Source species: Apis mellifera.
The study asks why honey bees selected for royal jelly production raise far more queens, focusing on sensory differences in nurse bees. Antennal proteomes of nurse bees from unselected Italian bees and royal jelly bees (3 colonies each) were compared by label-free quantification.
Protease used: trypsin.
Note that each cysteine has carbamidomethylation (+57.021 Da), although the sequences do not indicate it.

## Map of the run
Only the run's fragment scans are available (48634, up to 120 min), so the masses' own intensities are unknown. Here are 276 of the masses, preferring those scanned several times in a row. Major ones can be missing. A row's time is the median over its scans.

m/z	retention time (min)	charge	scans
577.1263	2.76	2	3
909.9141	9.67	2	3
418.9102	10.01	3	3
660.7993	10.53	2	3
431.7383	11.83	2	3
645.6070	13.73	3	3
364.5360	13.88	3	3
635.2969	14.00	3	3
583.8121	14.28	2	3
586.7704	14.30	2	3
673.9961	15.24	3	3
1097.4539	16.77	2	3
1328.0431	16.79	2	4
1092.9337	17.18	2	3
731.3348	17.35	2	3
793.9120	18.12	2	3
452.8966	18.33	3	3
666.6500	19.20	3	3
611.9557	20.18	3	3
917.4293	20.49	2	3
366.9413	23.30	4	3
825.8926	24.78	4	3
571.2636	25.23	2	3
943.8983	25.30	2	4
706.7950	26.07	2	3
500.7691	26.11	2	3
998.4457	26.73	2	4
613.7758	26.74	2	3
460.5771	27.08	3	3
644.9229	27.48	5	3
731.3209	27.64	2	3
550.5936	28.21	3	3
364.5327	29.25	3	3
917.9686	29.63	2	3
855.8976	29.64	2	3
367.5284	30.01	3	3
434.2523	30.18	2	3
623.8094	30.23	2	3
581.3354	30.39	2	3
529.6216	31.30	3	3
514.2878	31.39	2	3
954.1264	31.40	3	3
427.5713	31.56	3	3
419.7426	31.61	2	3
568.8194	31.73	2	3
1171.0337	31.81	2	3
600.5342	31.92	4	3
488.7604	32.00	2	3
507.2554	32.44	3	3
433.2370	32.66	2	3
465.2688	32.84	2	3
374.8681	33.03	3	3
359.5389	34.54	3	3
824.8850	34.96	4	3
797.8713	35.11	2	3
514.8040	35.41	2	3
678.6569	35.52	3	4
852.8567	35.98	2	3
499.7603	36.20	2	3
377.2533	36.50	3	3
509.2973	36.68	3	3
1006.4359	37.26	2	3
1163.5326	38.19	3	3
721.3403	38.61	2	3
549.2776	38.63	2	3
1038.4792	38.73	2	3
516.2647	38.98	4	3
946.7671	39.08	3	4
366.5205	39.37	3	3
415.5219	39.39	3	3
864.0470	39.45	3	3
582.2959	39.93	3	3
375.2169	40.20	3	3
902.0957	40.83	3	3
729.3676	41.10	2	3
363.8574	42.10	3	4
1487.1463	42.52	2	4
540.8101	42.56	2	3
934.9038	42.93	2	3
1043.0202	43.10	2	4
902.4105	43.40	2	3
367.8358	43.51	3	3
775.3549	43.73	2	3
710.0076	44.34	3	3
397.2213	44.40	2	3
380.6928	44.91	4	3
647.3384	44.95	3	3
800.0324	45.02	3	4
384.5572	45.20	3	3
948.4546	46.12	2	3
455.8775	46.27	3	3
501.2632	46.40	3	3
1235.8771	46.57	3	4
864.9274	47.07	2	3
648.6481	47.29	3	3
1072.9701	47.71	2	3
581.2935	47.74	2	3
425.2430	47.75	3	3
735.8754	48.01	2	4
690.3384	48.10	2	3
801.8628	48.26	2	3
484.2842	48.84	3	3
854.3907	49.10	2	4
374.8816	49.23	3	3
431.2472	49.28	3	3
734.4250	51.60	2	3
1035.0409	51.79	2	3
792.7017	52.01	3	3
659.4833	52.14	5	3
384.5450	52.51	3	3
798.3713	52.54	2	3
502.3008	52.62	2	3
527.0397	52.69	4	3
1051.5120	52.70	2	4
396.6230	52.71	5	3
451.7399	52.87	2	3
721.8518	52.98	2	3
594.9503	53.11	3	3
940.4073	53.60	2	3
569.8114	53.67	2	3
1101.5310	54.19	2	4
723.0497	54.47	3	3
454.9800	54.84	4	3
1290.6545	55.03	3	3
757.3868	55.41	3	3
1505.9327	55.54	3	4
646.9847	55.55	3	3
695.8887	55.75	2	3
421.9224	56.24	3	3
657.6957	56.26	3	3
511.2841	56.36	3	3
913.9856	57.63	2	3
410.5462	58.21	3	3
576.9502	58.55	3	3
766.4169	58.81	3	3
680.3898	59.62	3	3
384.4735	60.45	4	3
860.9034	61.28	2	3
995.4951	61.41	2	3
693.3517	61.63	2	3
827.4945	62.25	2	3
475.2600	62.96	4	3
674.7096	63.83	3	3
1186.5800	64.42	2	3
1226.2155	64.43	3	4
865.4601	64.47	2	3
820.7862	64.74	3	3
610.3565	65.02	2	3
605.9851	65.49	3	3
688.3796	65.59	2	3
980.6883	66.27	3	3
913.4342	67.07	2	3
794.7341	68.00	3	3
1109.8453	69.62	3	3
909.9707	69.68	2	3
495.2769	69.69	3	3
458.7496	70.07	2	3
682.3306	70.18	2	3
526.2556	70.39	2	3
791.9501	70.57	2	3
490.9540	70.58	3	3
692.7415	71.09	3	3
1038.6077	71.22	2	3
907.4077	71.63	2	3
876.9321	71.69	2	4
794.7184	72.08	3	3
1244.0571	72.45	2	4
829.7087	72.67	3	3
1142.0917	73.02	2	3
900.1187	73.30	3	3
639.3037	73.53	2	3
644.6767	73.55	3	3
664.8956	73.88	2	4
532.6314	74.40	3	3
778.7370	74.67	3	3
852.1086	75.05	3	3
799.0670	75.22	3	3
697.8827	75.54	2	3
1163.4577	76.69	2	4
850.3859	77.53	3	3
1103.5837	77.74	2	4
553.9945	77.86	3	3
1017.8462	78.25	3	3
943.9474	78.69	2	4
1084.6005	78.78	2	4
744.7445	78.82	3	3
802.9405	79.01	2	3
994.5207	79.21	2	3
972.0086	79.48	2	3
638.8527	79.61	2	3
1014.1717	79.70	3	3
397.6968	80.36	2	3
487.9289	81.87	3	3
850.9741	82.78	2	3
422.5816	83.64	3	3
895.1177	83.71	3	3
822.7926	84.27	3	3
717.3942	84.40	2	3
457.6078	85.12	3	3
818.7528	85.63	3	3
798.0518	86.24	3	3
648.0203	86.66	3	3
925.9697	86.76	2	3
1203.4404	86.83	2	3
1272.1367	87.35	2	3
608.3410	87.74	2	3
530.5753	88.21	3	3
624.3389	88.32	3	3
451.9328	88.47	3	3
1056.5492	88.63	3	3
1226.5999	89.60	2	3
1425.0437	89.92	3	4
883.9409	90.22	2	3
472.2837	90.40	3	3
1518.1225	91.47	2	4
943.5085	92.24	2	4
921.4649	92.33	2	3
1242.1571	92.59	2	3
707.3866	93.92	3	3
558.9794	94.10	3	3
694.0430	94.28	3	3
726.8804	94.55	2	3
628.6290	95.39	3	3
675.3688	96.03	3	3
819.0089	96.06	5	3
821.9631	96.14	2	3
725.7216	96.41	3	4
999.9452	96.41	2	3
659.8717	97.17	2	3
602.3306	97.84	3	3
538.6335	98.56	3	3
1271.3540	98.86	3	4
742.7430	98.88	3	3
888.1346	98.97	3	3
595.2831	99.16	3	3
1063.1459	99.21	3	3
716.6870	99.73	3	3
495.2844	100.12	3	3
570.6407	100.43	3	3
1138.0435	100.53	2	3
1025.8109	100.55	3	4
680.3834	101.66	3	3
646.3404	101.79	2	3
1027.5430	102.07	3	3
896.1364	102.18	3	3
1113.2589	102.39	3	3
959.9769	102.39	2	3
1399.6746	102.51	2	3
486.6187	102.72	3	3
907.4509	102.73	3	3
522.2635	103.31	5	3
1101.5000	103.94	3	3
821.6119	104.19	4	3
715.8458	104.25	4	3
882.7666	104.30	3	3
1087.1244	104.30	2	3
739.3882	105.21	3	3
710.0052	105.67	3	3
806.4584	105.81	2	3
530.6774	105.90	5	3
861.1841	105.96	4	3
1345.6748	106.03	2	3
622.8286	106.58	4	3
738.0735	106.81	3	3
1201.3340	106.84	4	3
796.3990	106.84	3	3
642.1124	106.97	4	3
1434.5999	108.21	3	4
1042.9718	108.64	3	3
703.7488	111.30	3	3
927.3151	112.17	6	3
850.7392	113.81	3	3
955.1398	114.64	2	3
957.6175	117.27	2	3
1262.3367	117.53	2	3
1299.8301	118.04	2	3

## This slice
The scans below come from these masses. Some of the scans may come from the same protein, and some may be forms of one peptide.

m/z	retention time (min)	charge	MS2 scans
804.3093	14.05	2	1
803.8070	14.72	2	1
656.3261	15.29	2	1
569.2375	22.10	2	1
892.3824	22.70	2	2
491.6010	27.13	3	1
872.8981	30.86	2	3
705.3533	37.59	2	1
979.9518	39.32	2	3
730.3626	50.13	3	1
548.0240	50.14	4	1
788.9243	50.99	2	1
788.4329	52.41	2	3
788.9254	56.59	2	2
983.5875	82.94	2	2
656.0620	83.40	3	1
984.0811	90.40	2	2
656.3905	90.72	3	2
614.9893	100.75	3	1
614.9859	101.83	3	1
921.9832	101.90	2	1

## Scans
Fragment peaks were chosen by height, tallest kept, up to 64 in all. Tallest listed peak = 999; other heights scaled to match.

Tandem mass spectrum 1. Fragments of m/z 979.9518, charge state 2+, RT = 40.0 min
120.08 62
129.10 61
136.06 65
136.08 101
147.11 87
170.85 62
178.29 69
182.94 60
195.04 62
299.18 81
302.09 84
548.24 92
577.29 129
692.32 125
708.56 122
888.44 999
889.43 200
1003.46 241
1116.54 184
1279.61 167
Suggested sequence: LSDNYSYIDPVDGSQASK
ID confidence: fairly high, 90%
Close rivals: none
Assigned peaks: 129.10 -> y1-H2O, 136.08 -> Imm-Y, 147.11 -> y1, 577.29 -> y6, 692.32 -> y7, 888.44 -> y9, 1003.46 -> y10, 1116.54 -> y11, 1279.61 -> y12

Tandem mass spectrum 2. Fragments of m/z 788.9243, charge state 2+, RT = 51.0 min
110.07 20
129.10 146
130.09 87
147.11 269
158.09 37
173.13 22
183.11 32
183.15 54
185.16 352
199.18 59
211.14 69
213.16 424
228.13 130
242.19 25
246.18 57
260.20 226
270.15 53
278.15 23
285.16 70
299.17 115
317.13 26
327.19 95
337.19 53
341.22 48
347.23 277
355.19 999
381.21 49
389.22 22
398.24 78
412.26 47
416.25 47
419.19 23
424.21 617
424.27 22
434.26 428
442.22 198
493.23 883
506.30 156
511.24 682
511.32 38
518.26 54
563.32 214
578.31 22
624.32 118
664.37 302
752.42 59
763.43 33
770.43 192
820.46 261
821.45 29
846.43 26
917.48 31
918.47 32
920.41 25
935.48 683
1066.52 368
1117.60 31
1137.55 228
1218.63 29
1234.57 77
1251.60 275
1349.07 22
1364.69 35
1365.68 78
Suggested sequence: VLINAMN[+0.9840]GVTGPYVK
ID confidence: high, 99%
Close rivals: none
Assigned peaks: 129.10 -> y1-H2O, 130.09 -> y1-NH3, 147.11 -> y1, 185.16 -> a2, 213.16 -> b2, 246.18 -> y2, 299.17 -> int INA, 317.13 -> int NAM, 341.22 -> int LIN, 412.26 -> int LINA, 419.19 -> int TGPY, 506.30 -> y4, 511.32 -> b5, 563.32 -> y5, 664.37 -> y6, 763.43 -> y7, 820.46 -> y8, 917.48 -> y9-H2O, 935.48 -> y9, 1066.52 -> y10, 1137.55 -> y11, 1234.57 -> y12-NH3, 1251.60 -> y12, 1364.69 -> y13

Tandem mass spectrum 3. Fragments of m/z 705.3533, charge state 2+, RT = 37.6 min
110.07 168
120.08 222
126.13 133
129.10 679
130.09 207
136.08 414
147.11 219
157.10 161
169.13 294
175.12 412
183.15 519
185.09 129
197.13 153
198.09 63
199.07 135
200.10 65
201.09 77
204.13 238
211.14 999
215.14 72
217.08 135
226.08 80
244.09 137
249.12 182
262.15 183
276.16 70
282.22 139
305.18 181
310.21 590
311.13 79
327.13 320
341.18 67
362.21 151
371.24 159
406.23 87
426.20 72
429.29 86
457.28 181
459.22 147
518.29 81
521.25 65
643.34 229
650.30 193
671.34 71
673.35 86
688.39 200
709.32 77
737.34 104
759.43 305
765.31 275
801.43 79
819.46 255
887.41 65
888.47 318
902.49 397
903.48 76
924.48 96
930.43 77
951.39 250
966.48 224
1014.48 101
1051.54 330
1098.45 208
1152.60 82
Suggested sequence: [+42.0106]-SNTVM[+15.9949]STIIETR
ID confidence: fairly high, 90%
Close rivals: none
Assigned peaks: 175.12 -> y1, 226.08 -> b2-H2O, 244.09 -> b2, 276.16 -> y2, 327.13 -> b3-H2O, 426.20 -> b4-H2O, 518.29 -> y4, 673.35 -> precursor-CH4SO++, 801.43 -> y7-H2O, 819.46 -> y7, 902.49 -> y8-CH4SO, 966.48 -> y8
Likely interfering peptide: GVTTYEATEGIIR/2 at m/z 705.37, with 157.10 -> b2, 688.39 -> y6, 759.43 -> y7, 888.47 -> y8, 1051.54 -> y9

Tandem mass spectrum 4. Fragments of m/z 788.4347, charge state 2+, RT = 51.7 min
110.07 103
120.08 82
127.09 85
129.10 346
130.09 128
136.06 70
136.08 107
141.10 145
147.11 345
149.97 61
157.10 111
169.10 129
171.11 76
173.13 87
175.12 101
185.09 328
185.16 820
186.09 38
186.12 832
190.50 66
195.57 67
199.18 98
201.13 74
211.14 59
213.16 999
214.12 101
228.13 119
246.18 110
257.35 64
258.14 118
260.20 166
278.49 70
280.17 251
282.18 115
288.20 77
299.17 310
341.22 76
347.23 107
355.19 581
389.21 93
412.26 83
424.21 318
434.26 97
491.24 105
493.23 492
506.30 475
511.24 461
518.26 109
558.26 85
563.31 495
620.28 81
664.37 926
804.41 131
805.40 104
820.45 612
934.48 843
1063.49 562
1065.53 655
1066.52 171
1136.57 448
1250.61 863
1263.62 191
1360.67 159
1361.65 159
Relative to scan 2, the neutral mass is about 0.98 Da lighter. Recurring here: that scan's b2, y1, y2, y4, y5, y6 and y8. Shifted by that mass: that scan's y10 to 1065.53, y11 to 1136.57, y12 to 1250.61.
Suggested sequence: VLINAMNGVTGPYVK
ID confidence: high, 99%
Close rivals: none
Assigned peaks: 129.10 -> y1-H2O, 130.09 -> y1-NH3, 136.08 -> Imm-Y, 147.11 -> y1, 157.10 -> int GV, 185.16 -> a2, 213.16 -> b2, 228.13 -> int IN, 246.18 -> y2, 258.14 -> int GVT, 299.17 -> int INA, 341.22 -> int LIN, 506.30 -> y4, 563.31 -> y5, 664.37 -> y6, 820.45 -> y8, 934.48 -> y9, 1065.53 -> y10, 1136.57 -> y11, 1250.61 -> y12

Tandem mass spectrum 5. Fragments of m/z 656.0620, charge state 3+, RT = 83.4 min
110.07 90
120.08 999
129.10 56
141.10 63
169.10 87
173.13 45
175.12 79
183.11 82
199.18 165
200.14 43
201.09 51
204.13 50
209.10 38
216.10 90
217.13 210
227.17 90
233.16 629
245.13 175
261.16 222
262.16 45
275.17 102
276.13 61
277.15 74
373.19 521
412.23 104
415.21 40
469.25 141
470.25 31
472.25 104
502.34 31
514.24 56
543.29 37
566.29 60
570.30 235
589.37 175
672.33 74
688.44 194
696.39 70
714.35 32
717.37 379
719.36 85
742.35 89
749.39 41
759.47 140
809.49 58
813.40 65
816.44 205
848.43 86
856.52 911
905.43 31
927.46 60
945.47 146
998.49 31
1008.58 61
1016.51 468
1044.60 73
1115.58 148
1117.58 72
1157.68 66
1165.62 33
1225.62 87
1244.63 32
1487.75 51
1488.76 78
Suggested sequence: LIIGQNGILSTPAVSTIIR
ID confidence: high, 99%
Close rivals: none
Assigned peaks: 175.12 -> y1, 199.18 -> a2, 227.17 -> b2, 502.34 -> y4, 589.37 -> y5, 688.44 -> y6, 696.39 -> b7, 759.47 -> y7, 809.49 -> b8, 856.52 -> y8, 1044.60 -> y10, 1157.68 -> y11

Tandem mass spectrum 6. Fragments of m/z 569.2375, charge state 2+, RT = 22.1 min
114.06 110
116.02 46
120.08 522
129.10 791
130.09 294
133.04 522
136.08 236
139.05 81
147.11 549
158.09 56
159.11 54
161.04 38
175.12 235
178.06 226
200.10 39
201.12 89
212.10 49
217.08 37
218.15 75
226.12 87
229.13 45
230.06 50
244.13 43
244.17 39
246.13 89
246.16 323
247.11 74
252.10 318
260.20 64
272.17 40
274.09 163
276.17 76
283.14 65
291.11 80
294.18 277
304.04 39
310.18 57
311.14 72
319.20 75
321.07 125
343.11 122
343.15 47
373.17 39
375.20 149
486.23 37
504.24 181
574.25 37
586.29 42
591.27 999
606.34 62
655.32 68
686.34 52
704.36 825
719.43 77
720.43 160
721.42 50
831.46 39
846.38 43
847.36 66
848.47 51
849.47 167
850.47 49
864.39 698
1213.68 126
Suggested sequence: [+42.0106]-ACCLSEEAR
ID confidence: high, 99%
Close rivals: none
Assigned peaks: 114.06 -> b1, 133.04 -> Imm-C(cam), 158.09 -> y1-NH3, 175.12 -> y1, 229.13 -> y2-NH3, 246.16 -> y2, 274.09 -> b2, 375.20 -> y3, 486.23 -> y4-H2O, 504.24 -> y4, 574.25 -> y5-NH3, 591.27 -> y5, 686.34 -> y6-H2O, 704.36 -> y6, 846.38 -> y7-H2O, 847.36 -> y7-NH3, 864.39 -> y7

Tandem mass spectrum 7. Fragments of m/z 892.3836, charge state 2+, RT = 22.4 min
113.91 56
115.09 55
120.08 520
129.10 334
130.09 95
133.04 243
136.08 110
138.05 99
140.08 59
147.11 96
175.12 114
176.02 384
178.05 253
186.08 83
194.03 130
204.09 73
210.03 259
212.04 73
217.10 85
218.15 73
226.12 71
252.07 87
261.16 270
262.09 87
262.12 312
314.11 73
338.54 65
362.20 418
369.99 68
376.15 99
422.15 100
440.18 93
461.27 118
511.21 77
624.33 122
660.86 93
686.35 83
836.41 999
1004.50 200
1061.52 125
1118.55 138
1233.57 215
Suggested sequence: FNCEN[+0.9840]GGPAPDYVTNK
ID confidence: fairly high, 90%
Close rivals: none
Assigned peaks: 120.08 -> Imm-F, 129.10 -> y1-H2O, 130.09 -> y1-NH3, 133.04 -> Imm-C(cam), 136.08 -> Imm-Y, 147.11 -> y1, 226.12 -> int GPA, 261.16 -> y2, 262.12 -> b2, 362.20 -> y3, 376.15 -> int PDY, 422.15 -> b3, 461.27 -> y4, 624.33 -> y5, 836.41 -> y7, 1004.50 -> y9, 1061.52 -> y10, 1118.55 -> y11, 1233.57 -> y12

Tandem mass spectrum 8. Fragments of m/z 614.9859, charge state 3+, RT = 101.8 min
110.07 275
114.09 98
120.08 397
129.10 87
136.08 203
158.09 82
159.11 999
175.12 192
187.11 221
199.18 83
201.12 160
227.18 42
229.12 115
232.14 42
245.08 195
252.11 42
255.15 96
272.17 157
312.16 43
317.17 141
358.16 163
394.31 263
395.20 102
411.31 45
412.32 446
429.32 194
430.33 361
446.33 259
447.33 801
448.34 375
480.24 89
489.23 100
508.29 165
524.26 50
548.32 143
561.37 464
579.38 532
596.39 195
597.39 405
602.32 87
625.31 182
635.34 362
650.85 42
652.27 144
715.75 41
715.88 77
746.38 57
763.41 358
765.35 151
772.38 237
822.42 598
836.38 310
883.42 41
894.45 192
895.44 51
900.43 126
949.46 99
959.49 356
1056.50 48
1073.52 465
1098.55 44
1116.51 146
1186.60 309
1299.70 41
Suggested sequence: SVEDILLNHWQIYGR
ID confidence: high, 99%
Close rivals: none
Assigned peaks: 110.07 -> Imm-H, 136.08 -> Imm-Y, 158.09 -> y1-NH3, 159.11 -> a2, 175.12 -> y1, 187.11 -> b2, 232.14 -> y2, 358.16 -> int EDI, 395.20 -> y3, 480.24 -> y7++, 508.29 -> y4, 715.88 -> b12-H2O++, 822.42 -> y6, 959.49 -> y7, 1056.50 -> y8-NH3, 1073.52 -> y8, 1186.60 -> y9, 1299.70 -> y10

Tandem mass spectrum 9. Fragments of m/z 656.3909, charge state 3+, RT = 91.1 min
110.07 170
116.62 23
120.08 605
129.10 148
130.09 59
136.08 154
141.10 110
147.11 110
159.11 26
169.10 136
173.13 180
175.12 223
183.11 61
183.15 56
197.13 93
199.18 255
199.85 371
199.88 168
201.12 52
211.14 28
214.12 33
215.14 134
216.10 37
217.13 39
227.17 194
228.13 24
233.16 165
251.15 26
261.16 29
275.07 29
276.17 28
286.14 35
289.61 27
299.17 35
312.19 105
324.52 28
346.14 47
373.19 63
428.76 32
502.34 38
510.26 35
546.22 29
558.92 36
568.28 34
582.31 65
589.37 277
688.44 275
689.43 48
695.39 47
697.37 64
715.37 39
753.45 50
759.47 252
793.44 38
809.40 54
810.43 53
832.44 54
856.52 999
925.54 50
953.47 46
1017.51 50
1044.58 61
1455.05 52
Compared with scan 5, this peptide measures about 0.99 Da heavier. Shared peaks include that scan's b2, y1, y4, y5, y6, y7 and y8.
Suggested sequence: LIIGQN[+0.9840]GILSTPAVSTIIR
ID confidence: fairly high, 85%
Close rivals: none
Assigned peaks: 175.12 -> y1, 199.18 -> a2, 227.17 -> b2, 299.17 -> int IGQ, 428.76 -> y8++, 502.34 -> y4, 589.37 -> y5, 688.44 -> y6, 759.47 -> y7, 793.44 -> b8-NH3, 856.52 -> y8

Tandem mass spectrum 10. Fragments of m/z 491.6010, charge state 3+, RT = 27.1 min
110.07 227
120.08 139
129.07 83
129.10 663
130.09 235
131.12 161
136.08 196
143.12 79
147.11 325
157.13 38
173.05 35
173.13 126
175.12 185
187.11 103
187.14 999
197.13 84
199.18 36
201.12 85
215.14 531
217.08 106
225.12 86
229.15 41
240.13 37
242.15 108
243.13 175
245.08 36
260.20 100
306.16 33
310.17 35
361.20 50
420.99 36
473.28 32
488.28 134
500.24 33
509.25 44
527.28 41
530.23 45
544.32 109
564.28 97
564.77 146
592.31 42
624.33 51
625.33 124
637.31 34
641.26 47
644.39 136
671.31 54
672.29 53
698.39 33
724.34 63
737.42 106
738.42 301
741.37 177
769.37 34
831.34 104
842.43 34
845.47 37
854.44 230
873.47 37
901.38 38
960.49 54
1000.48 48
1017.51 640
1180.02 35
Suggested sequence: TLLQGSNDRPPFK
ID confidence: high, 99%
Close rivals: none
Assigned peaks: 120.08 -> Imm-F, 129.10 -> y1-H2O, 130.09 -> y1-NH3, 147.11 -> y1, 187.14 -> a2, 197.13 -> b2-H2O, 215.14 -> b2, 242.15 -> int LQ, 488.28 -> y4, 509.25 -> y9++, 564.28 -> y10-H2O++, 564.77 -> y10-NH3++, 644.39 -> y5, 960.49 -> y8, 1000.48 -> y9-NH3, 1017.51 -> y9

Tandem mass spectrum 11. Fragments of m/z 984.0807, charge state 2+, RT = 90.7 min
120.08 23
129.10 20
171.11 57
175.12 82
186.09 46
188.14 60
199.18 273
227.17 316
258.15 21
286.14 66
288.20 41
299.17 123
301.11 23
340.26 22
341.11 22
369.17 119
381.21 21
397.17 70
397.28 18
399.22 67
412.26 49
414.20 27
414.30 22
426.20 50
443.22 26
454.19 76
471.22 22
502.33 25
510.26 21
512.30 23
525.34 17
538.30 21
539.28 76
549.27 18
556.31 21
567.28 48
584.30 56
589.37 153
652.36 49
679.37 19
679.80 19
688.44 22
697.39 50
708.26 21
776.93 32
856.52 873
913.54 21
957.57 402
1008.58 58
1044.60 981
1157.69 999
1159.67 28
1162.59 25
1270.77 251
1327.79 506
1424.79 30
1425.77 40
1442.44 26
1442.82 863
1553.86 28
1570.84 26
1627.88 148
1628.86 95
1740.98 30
Same neutral mass as scan 9, in a different charge state and at about the same time. The peaks in common include scan 9's b2, y1, y4, y5, y6 and y8.
Suggested sequence: LIIGQN[+0.9840]GILSTPAVSTIIR
ID confidence: high, 99%
Close rivals: none
Assigned peaks: 171.11 -> int IG, 175.12 -> y1, 186.09 -> int GQ, 199.18 -> a2, 227.17 -> b2, 258.15 -> int AVS, 286.14 -> int N[+0.9840]GI, 288.20 -> y2, 299.17 -> int IGQ, 301.11 -> int GQN[+0.9840], 340.26 -> b3, 397.28 -> b4, 399.22 -> int N[+0.9840]GIL, 412.26 -> int IIGQ, 414.20 -> int IGQN[+0.9840], 502.33 -> y4, 525.34 -> b5, 589.37 -> y5, 679.37 -> b7-H2O, 688.44 -> y6, 697.39 -> b7, 776.93 -> y15-H2O++, 856.52 -> y8, 957.57 -> y9, 1044.60 -> y10, 1157.69 -> y11, 1270.77 -> y12, 1327.79 -> y13, 1442.82 -> y14, 1553.86 -> y15-NH3, 1740.98 -> y17

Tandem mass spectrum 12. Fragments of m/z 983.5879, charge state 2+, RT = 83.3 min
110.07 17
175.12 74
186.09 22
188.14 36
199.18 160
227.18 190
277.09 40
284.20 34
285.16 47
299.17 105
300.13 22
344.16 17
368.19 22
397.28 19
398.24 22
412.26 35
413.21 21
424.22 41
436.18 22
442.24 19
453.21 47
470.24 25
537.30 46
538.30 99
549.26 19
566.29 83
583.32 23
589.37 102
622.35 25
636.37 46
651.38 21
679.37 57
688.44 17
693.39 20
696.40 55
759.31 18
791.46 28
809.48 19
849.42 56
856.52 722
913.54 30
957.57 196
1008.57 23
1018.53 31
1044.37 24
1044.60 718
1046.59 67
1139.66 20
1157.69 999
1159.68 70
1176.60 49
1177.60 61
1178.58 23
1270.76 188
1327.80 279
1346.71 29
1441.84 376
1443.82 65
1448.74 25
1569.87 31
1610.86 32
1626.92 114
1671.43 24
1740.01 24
Same neutral mass as scan 5, at another charge and at about the same time. The peaks in common include that scan's b7, b8, y1, y5, y6, y8, y10 and y11.
Suggested sequence: LIIGQNGILSTPAVSTIIR
ID confidence: high, 99%
Close rivals: none
Assigned peaks: 175.12 -> y1, 186.09 -> int GQ, 199.18 -> a2, 227.18 -> b2, 284.20 -> int IIG, 285.16 -> int NGI, 299.17 -> int IGQ, 300.13 -> int GQN, 397.28 -> b4, 398.24 -> int NGIL, 413.21 -> int IGQN, 589.37 -> y5, 622.35 -> b6-NH3, 679.37 -> b7-NH3, 688.44 -> y6, 696.40 -> b7, 809.48 -> b8, 856.52 -> y8, 957.57 -> y9, 1044.60 -> y10, 1139.66 -> y11-H2O, 1157.69 -> y11, 1270.76 -> y12, 1327.80 -> y13, 1441.84 -> y14, 1626.92 -> y16, 1740.01 -> y17

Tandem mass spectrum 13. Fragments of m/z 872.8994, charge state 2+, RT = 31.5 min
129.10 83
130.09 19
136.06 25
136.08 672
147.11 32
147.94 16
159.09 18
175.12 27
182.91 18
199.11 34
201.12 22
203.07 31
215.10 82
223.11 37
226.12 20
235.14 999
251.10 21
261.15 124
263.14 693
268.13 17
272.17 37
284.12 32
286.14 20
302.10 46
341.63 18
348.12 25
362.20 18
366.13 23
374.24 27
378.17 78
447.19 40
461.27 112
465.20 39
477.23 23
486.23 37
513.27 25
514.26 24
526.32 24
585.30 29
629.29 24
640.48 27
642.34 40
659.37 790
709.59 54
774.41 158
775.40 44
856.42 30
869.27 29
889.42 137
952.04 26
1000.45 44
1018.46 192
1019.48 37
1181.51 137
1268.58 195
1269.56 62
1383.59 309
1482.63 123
Suggested sequence: VYVDSYEDDPTSLNK
ID confidence: high, 99%
Close rivals: none
Assigned peaks: 129.10 -> y1-H2O, 130.09 -> y1-NH3, 136.08 -> Imm-Y, 147.11 -> y1, 199.11 -> int PT, 201.12 -> int SL, 203.07 -> int DS, 215.10 -> int VD, 223.11 -> int SY-CO, 235.14 -> a2, 251.10 -> int SY, 261.15 -> y2, 263.14 -> b2, 348.12 -> int DSY-H2O, 362.20 -> b3, 366.13 -> int DSY, 374.24 -> y3, 378.17 -> int YVD, 461.27 -> y4, 465.20 -> int YVDS, 477.23 -> b4, 642.34 -> y6-NH3, 659.37 -> y6, 774.41 -> y7, 889.42 -> y8, 1000.45 -> y9-H2O, 1018.46 -> y9, 1181.51 -> y10, 1268.58 -> y11, 1383.59 -> y12, 1482.63 -> y13

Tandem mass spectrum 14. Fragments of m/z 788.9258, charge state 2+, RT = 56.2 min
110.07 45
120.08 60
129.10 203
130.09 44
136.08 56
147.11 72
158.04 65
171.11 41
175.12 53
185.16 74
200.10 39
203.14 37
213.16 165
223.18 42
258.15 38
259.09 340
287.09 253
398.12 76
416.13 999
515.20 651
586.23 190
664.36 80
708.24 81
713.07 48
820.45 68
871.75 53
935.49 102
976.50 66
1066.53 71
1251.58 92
Same precursor as scan 2, but 5 min later. Shared peaks include scan 2's b2, y1, y6, y8, y9, y10 and y12.
Suggested sequence: VLINAMN[+0.9840]GVTGPYVK
ID confidence: high, 98%
Close rivals: none
Assigned peaks: 129.10 -> y1-H2O, 130.09 -> y1-NH3, 136.08 -> Imm-Y, 147.11 -> y1, 185.16 -> a2, 213.16 -> b2, 664.36 -> y6, 820.45 -> y8, 935.49 -> y9, 1066.53 -> y10, 1251.58 -> y12

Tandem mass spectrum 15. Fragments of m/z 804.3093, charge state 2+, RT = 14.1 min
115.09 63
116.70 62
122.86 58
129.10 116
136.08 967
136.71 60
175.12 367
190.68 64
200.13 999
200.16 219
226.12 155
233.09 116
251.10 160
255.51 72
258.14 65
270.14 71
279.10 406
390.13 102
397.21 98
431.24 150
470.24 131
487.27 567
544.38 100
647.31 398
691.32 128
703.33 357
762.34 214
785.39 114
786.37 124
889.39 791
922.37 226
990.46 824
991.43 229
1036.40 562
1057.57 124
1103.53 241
Suggested sequence: YDYENCDSEAANR via the M+1 peak
ID confidence: high, 99%
Close rivals: none
Assigned peaks: 136.08 -> Imm-Y, 175.12 -> y1, 251.10 -> a2, 279.10 -> b2, 431.24 -> y4, 647.31 -> y6, 762.34 -> y7, 922.37 -> y8

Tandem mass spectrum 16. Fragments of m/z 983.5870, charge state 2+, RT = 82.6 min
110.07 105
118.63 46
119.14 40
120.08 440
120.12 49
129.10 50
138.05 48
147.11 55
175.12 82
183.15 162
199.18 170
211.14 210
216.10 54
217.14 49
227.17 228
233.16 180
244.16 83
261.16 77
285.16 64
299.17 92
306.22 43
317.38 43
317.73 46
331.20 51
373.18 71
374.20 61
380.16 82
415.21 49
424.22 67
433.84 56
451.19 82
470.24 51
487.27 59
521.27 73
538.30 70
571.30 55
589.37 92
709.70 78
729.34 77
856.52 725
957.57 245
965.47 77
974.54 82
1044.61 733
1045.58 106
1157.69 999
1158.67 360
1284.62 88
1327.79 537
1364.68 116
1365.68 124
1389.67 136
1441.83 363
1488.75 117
Same precursor as scan 12. The peaks in common include scan 12's y1, y5, y8, y9, y10, y11, y13 and y14.
Suggested sequence: LIIGQNGILSTPAVSTIIR
ID confidence: high, 99%
Close rivals: none
Assigned peaks: 175.12 -> y1, 199.18 -> a2, 227.17 -> b2, 285.16 -> int NGI, 299.17 -> int IGQ, 589.37 -> y5, 856.52 -> y8, 957.57 -> y9, 1044.61 -> y10, 1157.69 -> y11, 1327.79 -> y13, 1441.83 -> y14

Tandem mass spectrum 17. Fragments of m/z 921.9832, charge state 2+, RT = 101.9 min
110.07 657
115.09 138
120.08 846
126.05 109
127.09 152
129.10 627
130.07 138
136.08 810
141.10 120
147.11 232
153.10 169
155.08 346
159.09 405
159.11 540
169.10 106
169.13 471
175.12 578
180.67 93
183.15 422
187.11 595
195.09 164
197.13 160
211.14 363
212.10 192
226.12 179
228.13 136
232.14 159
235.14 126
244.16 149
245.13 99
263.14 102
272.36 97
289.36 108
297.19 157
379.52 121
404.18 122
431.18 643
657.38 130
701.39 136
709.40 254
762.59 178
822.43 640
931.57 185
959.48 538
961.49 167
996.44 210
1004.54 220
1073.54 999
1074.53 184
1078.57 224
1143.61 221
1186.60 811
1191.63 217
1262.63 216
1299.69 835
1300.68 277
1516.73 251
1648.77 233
Same neutral mass as scan 8, in a different charge state and at about the same time. Recurring here: scan 8's b2, y1, y2, y6, y7, y8, y9 and y10.
Suggested sequence: SVEDILLNHWQIYGR
ID confidence: high, 99%
Close rivals: none
Assigned peaks: 110.07 -> Imm-H, 136.08 -> Imm-Y, 159.09 -> Imm-W, 159.11 -> a2, 169.10 -> b2-H2O, 175.12 -> y1, 187.11 -> b2, 228.13 -> int LN, 232.14 -> y2, 431.18 -> b4, 822.43 -> y6, 959.48 -> y7, 1073.54 -> y8, 1186.60 -> y9, 1299.69 -> y10

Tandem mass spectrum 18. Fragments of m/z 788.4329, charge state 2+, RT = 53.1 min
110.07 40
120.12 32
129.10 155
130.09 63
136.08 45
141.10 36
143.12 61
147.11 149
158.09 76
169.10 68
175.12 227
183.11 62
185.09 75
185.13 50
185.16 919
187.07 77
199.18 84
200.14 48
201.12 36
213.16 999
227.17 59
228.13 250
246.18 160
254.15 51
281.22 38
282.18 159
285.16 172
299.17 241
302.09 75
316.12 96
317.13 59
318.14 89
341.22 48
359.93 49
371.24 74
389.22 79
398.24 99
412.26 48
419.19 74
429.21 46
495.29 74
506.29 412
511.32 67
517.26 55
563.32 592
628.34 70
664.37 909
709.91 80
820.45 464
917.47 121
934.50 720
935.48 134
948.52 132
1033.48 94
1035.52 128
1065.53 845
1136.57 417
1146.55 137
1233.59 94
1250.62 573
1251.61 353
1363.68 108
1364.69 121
Same precursor as scan 4. Recurring here: that scan's y4, y5, y6, y8, y9, y10, y11 and y12.
Suggested sequence: VLINAMNGVTGPYVK
ID confidence: high, 99%
Close rivals: none
Assigned peaks: 129.10 -> y1-H2O, 130.09 -> y1-NH3, 136.08 -> Imm-Y, 147.11 -> y1, 183.11 -> int VT-H2O, 185.16 -> a2, 199.18 -> int LI-CO, 200.14 -> int IN-CO, 201.12 -> int VT, 213.16 -> b2, 227.17 -> int LI, 228.13 -> int IN, 246.18 -> y2, 299.17 -> int INA, 317.13 -> int NAM, 318.14 -> int GPY, 341.22 -> int LIN, 419.19 -> int TGPY, 506.29 -> y4, 511.32 -> b5, 563.32 -> y5, 664.37 -> y6, 820.45 -> y8, 917.47 -> y9-NH3, 934.50 -> y9, 1065.53 -> y10, 1136.57 -> y11, 1233.59 -> y12-NH3, 1250.62 -> y12, 1363.68 -> y13, 1364.69 -> y13 M+1

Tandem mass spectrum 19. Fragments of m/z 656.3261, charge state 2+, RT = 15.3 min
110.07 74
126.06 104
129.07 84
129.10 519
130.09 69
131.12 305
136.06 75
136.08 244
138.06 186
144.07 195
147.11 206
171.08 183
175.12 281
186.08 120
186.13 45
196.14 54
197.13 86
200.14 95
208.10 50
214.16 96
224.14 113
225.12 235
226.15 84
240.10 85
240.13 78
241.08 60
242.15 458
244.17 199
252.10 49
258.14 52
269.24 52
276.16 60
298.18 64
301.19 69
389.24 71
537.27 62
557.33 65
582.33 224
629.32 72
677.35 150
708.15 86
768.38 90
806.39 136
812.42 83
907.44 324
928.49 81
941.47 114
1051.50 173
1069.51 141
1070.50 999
Suggested sequence: IQYTESSNIEK
ID confidence: high, 99%
Close rivals: none
Assigned peaks: 129.10 -> y1-H2O, 130.09 -> y1-NH3, 136.08 -> Imm-Y, 147.11 -> y1, 214.16 -> a2, 224.14 -> b2-H2O, 225.12 -> b2-NH3, 242.15 -> b2, 258.14 -> y2-H2O, 276.16 -> y2, 389.24 -> y3, 677.35 -> y6, 806.39 -> y7, 907.44 -> y8, 1070.50 -> y9

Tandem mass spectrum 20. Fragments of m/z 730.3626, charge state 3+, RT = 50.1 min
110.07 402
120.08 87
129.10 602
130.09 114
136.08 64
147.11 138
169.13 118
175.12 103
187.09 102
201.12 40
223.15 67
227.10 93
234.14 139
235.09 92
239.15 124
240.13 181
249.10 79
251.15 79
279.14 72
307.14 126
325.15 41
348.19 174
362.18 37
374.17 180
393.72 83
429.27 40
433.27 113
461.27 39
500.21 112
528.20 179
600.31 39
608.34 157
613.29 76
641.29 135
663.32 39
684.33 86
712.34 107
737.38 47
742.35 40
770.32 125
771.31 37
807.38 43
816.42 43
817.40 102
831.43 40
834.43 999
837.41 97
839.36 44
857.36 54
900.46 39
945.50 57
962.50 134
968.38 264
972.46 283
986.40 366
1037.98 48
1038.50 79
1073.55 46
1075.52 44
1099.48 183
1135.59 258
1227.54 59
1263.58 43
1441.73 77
Suggested sequence: MMQHIESEIQKPEFINSK
ID confidence: high, 99%
Close rivals: none
Assigned peaks: 110.07 -> Imm-H, 120.08 -> Imm-F, 129.10 -> y1-H2O, 130.09 -> y1-NH3, 147.11 -> y1, 223.15 -> int HI-CO, 227.10 -> int PE, 234.14 -> y2, 235.09 -> a2, 251.15 -> int HI, 348.19 -> y3, 374.17 -> int PEF, 461.27 -> y4, 500.21 -> a4, 528.20 -> b4, 600.31 -> y15+++, 608.34 -> y5, 613.29 -> a5, 641.29 -> b5, 737.38 -> y6, 770.32 -> b6, 816.42 -> y7-H2O, 817.40 -> y7-NH3, 831.43 -> y14++, 834.43 -> y7, 839.36 -> b7-H2O, 857.36 -> b7, 945.50 -> y8-NH3, 968.38 -> b8-H2O, 986.40 -> b8, 1073.55 -> y9-NH3, 1099.48 -> b9, 1227.54 -> b10

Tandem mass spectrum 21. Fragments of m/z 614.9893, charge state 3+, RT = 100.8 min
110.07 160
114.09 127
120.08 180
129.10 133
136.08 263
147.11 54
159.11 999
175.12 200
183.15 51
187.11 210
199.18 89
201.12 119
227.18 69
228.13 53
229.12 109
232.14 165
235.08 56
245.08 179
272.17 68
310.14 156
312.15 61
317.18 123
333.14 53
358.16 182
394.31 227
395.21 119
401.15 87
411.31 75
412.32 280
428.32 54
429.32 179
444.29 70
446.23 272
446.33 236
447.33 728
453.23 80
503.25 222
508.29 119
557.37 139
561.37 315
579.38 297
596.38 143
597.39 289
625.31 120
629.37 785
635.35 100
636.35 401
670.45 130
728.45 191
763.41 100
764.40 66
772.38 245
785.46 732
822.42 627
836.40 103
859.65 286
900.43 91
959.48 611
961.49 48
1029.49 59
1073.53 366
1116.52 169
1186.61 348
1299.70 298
Same neutral mass as scan 17, in a different charge state. Recurring here: that scan's b2, y1, y2, y6, y7, y8, y9 and y10.
Suggested sequence: SVEDILLNHWQIYGR
ID confidence: high, 99%
Close rivals: none
Assigned peaks: 110.07 -> Imm-H, 136.08 -> Imm-Y, 159.11 -> a2, 175.12 -> y1, 187.11 -> b2, 232.14 -> y2, 358.16 -> int EDI, 395.21 -> y3, 508.29 -> y4, 636.35 -> y5, 764.40 -> y12++, 822.42 -> y6, 959.48 -> y7, 1073.53 -> y8, 1186.61 -> y9, 1299.70 -> y10

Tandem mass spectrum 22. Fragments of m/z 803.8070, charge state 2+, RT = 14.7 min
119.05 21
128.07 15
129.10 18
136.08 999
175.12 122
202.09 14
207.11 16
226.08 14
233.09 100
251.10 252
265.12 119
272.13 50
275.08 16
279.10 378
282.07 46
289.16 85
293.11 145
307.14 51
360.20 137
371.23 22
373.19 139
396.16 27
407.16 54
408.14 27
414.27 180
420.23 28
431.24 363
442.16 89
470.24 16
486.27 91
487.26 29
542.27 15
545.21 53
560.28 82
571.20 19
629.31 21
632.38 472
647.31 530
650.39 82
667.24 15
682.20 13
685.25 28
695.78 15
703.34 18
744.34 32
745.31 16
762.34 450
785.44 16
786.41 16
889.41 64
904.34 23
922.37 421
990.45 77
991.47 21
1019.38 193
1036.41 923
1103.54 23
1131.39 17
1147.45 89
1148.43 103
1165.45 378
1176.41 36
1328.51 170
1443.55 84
Suggested sequence: YDYENCDSEAANR
ID confidence: high, 99%
Close rivals: none
Assigned peaks: 136.08 -> Imm-Y, 175.12 -> y1, 251.10 -> a2, 265.12 -> int YE-CO, 272.13 -> y2-NH3, 275.08 -> int NC, 279.10 -> b2, 289.16 -> y2, 293.11 -> int YE, 360.20 -> y3, 407.16 -> int YEN, 408.14 -> int DYE, 431.24 -> y4, 442.16 -> b3, 542.27 -> y5-H2O, 560.28 -> y5, 571.20 -> b4, 647.31 -> y6, 667.24 -> b5-H2O, 685.25 -> b5, 744.34 -> y7-H2O, 745.31 -> y7-NH3, 762.34 -> y7, 922.37 -> y8, 1019.38 -> y9-NH3, 1036.41 -> y9, 1147.45 -> y10-H2O, 1148.43 -> y10-NH3, 1165.45 -> y10, 1328.51 -> y11, 1443.55 -> y12
Likely interfering peptide: VDNSSLTGESEPQSR/2 at m/z 803.37, with 487.26 -> y4, 703.34 -> y6, 889.41 -> y8, 990.45 -> y9

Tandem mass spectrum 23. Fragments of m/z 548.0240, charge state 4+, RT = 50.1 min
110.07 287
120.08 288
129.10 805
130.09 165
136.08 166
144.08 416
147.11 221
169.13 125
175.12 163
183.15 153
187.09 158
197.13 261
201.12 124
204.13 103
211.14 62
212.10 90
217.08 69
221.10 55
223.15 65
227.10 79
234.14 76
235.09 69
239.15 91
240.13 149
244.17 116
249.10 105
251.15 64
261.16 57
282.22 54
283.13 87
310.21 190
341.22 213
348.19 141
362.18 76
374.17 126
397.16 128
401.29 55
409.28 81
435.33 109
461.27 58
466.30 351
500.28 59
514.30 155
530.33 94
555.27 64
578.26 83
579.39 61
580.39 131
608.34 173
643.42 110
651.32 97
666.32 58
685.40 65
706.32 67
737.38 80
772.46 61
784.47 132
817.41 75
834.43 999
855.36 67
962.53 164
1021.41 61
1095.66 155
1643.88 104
The same neutral mass as scan 20, at another charge and at about the same time. Recurring here: that scan's y1, y2, y3, y4, y5, y6 and y7.
Suggested sequence: MMQHIESEIQKPEFINSK
ID confidence: fairly high, 90%
Close rivals: none
Assigned peaks: 110.07 -> Imm-H, 120.08 -> Imm-F, 129.10 -> y1-H2O, 130.09 -> y1-NH3, 147.11 -> y1, 234.14 -> y2, 235.09 -> a2, 348.19 -> y3, 374.17 -> int PEF, 397.16 -> int MQH, 461.27 -> y4, 608.34 -> y5, 737.38 -> y6, 817.41 -> y7-NH3, 834.43 -> y7, 962.53 -> y8
Likely interfering peptide: RLTEKDEEIEIIR/3 at m/z 548.64, with 175.12 -> y1, 401.29 -> y3, 500.28 -> b4, 530.33 -> y4, 643.42 -> y5, 772.46 -> y6

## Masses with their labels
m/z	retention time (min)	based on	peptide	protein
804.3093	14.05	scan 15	YDYENCDSEAANR via the M+1 peak	phosphoglucomutase (alpha-D-glucose-1,6-bisphosphate-dependent) (A0A7M7TF99)
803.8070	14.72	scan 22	YDYENCDSEAANR	phosphoglucomutase (alpha-D-glucose-1,6-bisphosphate-dependent) (A0A7M7TF99)
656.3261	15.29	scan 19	IQYTESSNIEK	Guanine nucleotide-binding protein subunit alpha (A0A7M7ILG7)
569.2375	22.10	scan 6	[+42.0106]-ACCLSEEAR	Guanine nucleotide-binding protein subunit alpha (A0A7M7ILG7)
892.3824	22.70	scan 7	FNCEN[+0.9840]GGPAPDYVTNK	phosphoglucomutase (alpha-D-glucose-1,6-bisphosphate-dependent) (A0A7M7TF99)
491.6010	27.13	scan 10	TLLQGSNDRPPFK	phosphoglucomutase (alpha-D-glucose-1,6-bisphosphate-dependent) (A0A7M7TF99)
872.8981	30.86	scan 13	VYVDSYEDDPTSLNK	phosphoglucomutase (alpha-D-glucose-1,6-bisphosphate-dependent) (A0A7M7TF99)
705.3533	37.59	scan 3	[+42.0106]-SNTVM[+15.9949]STIIETR	phosphoglucomutase (alpha-D-glucose-1,6-bisphosphate-dependent) (A0A7M7TF99)
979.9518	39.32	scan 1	LSDNYSYIDPVDGSQASK	phosphoglucomutase (alpha-D-glucose-1,6-bisphosphate-dependent) (A0A7M7TF99)
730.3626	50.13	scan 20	MMQHIESEIQKPEFINSK	phosphoglucomutase (alpha-D-glucose-1,6-bisphosphate-dependent) (A0A7M7TF99)
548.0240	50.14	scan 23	MMQHIESEIQKPEFINSK	phosphoglucomutase (alpha-D-glucose-1,6-bisphosphate-dependent) (A0A7M7TF99)
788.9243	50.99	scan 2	VLINAMN[+0.9840]GVTGPYVK	phosphoglucomutase (alpha-D-glucose-1,6-bisphosphate-dependent) (A0A7M7TF99)
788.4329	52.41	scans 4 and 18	VLINAMNGVTGPYVK	phosphoglucomutase (alpha-D-glucose-1,6-bisphosphate-dependent) (A0A7M7TF99)
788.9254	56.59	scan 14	VLINAMN[+0.9840]GVTGPYVK	phosphoglucomutase (alpha-D-glucose-1,6-bisphosphate-dependent) (A0A7M7TF99)
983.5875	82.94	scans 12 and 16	LIIGQNGILSTPAVSTIIR	phosphoglucomutase (alpha-D-glucose-1,6-bisphosphate-dependent) (A0A7M7TF99)
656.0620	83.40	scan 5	LIIGQNGILSTPAVSTIIR	phosphoglucomutase (alpha-D-glucose-1,6-bisphosphate-dependent) (A0A7M7TF99)
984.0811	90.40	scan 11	LIIGQN[+0.9840]GILSTPAVSTIIR	phosphoglucomutase (alpha-D-glucose-1,6-bisphosphate-dependent) (A0A7M7TF99)
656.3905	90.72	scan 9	LIIGQN[+0.9840]GILSTPAVSTIIR	phosphoglucomutase (alpha-D-glucose-1,6-bisphosphate-dependent) (A0A7M7TF99)
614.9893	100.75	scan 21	SVEDILLNHWQIYGR	phosphoglucomutase (alpha-D-glucose-1,6-bisphosphate-dependent) (A0A7M7TF99)
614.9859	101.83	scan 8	SVEDILLNHWQIYGR	phosphoglucomutase (alpha-D-glucose-1,6-bisphosphate-dependent) (A0A7M7TF99)
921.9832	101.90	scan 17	SVEDILLNHWQIYGR	phosphoglucomutase (alpha-D-glucose-1,6-bisphosphate-dependent) (A0A7M7TF99)

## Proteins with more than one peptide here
- Scans 1, 2, 3, 4, 5, 7, 8, 9, 10, 11, 12, 13, 14, 15, 16, 17, 18, 20, 21, 22 and 23: 10 peptides of phosphoglucomutase (alpha-D-glucose-1,6-bisphosphate-dependent) (411897, A0A7M7TF99). These scans cover residues 2-13, 87-105, 132-147, 209-236, 409-423, 429-459, 471-488 and 517-531 of its 563 residues.
- Scans 6 and 19: 2 peptides of Guanine nucleotide-binding protein subunit alpha (LOC550818, A0A7M7ILG7). These scans cover residues 2-10 and 93-103 of its 396 residues.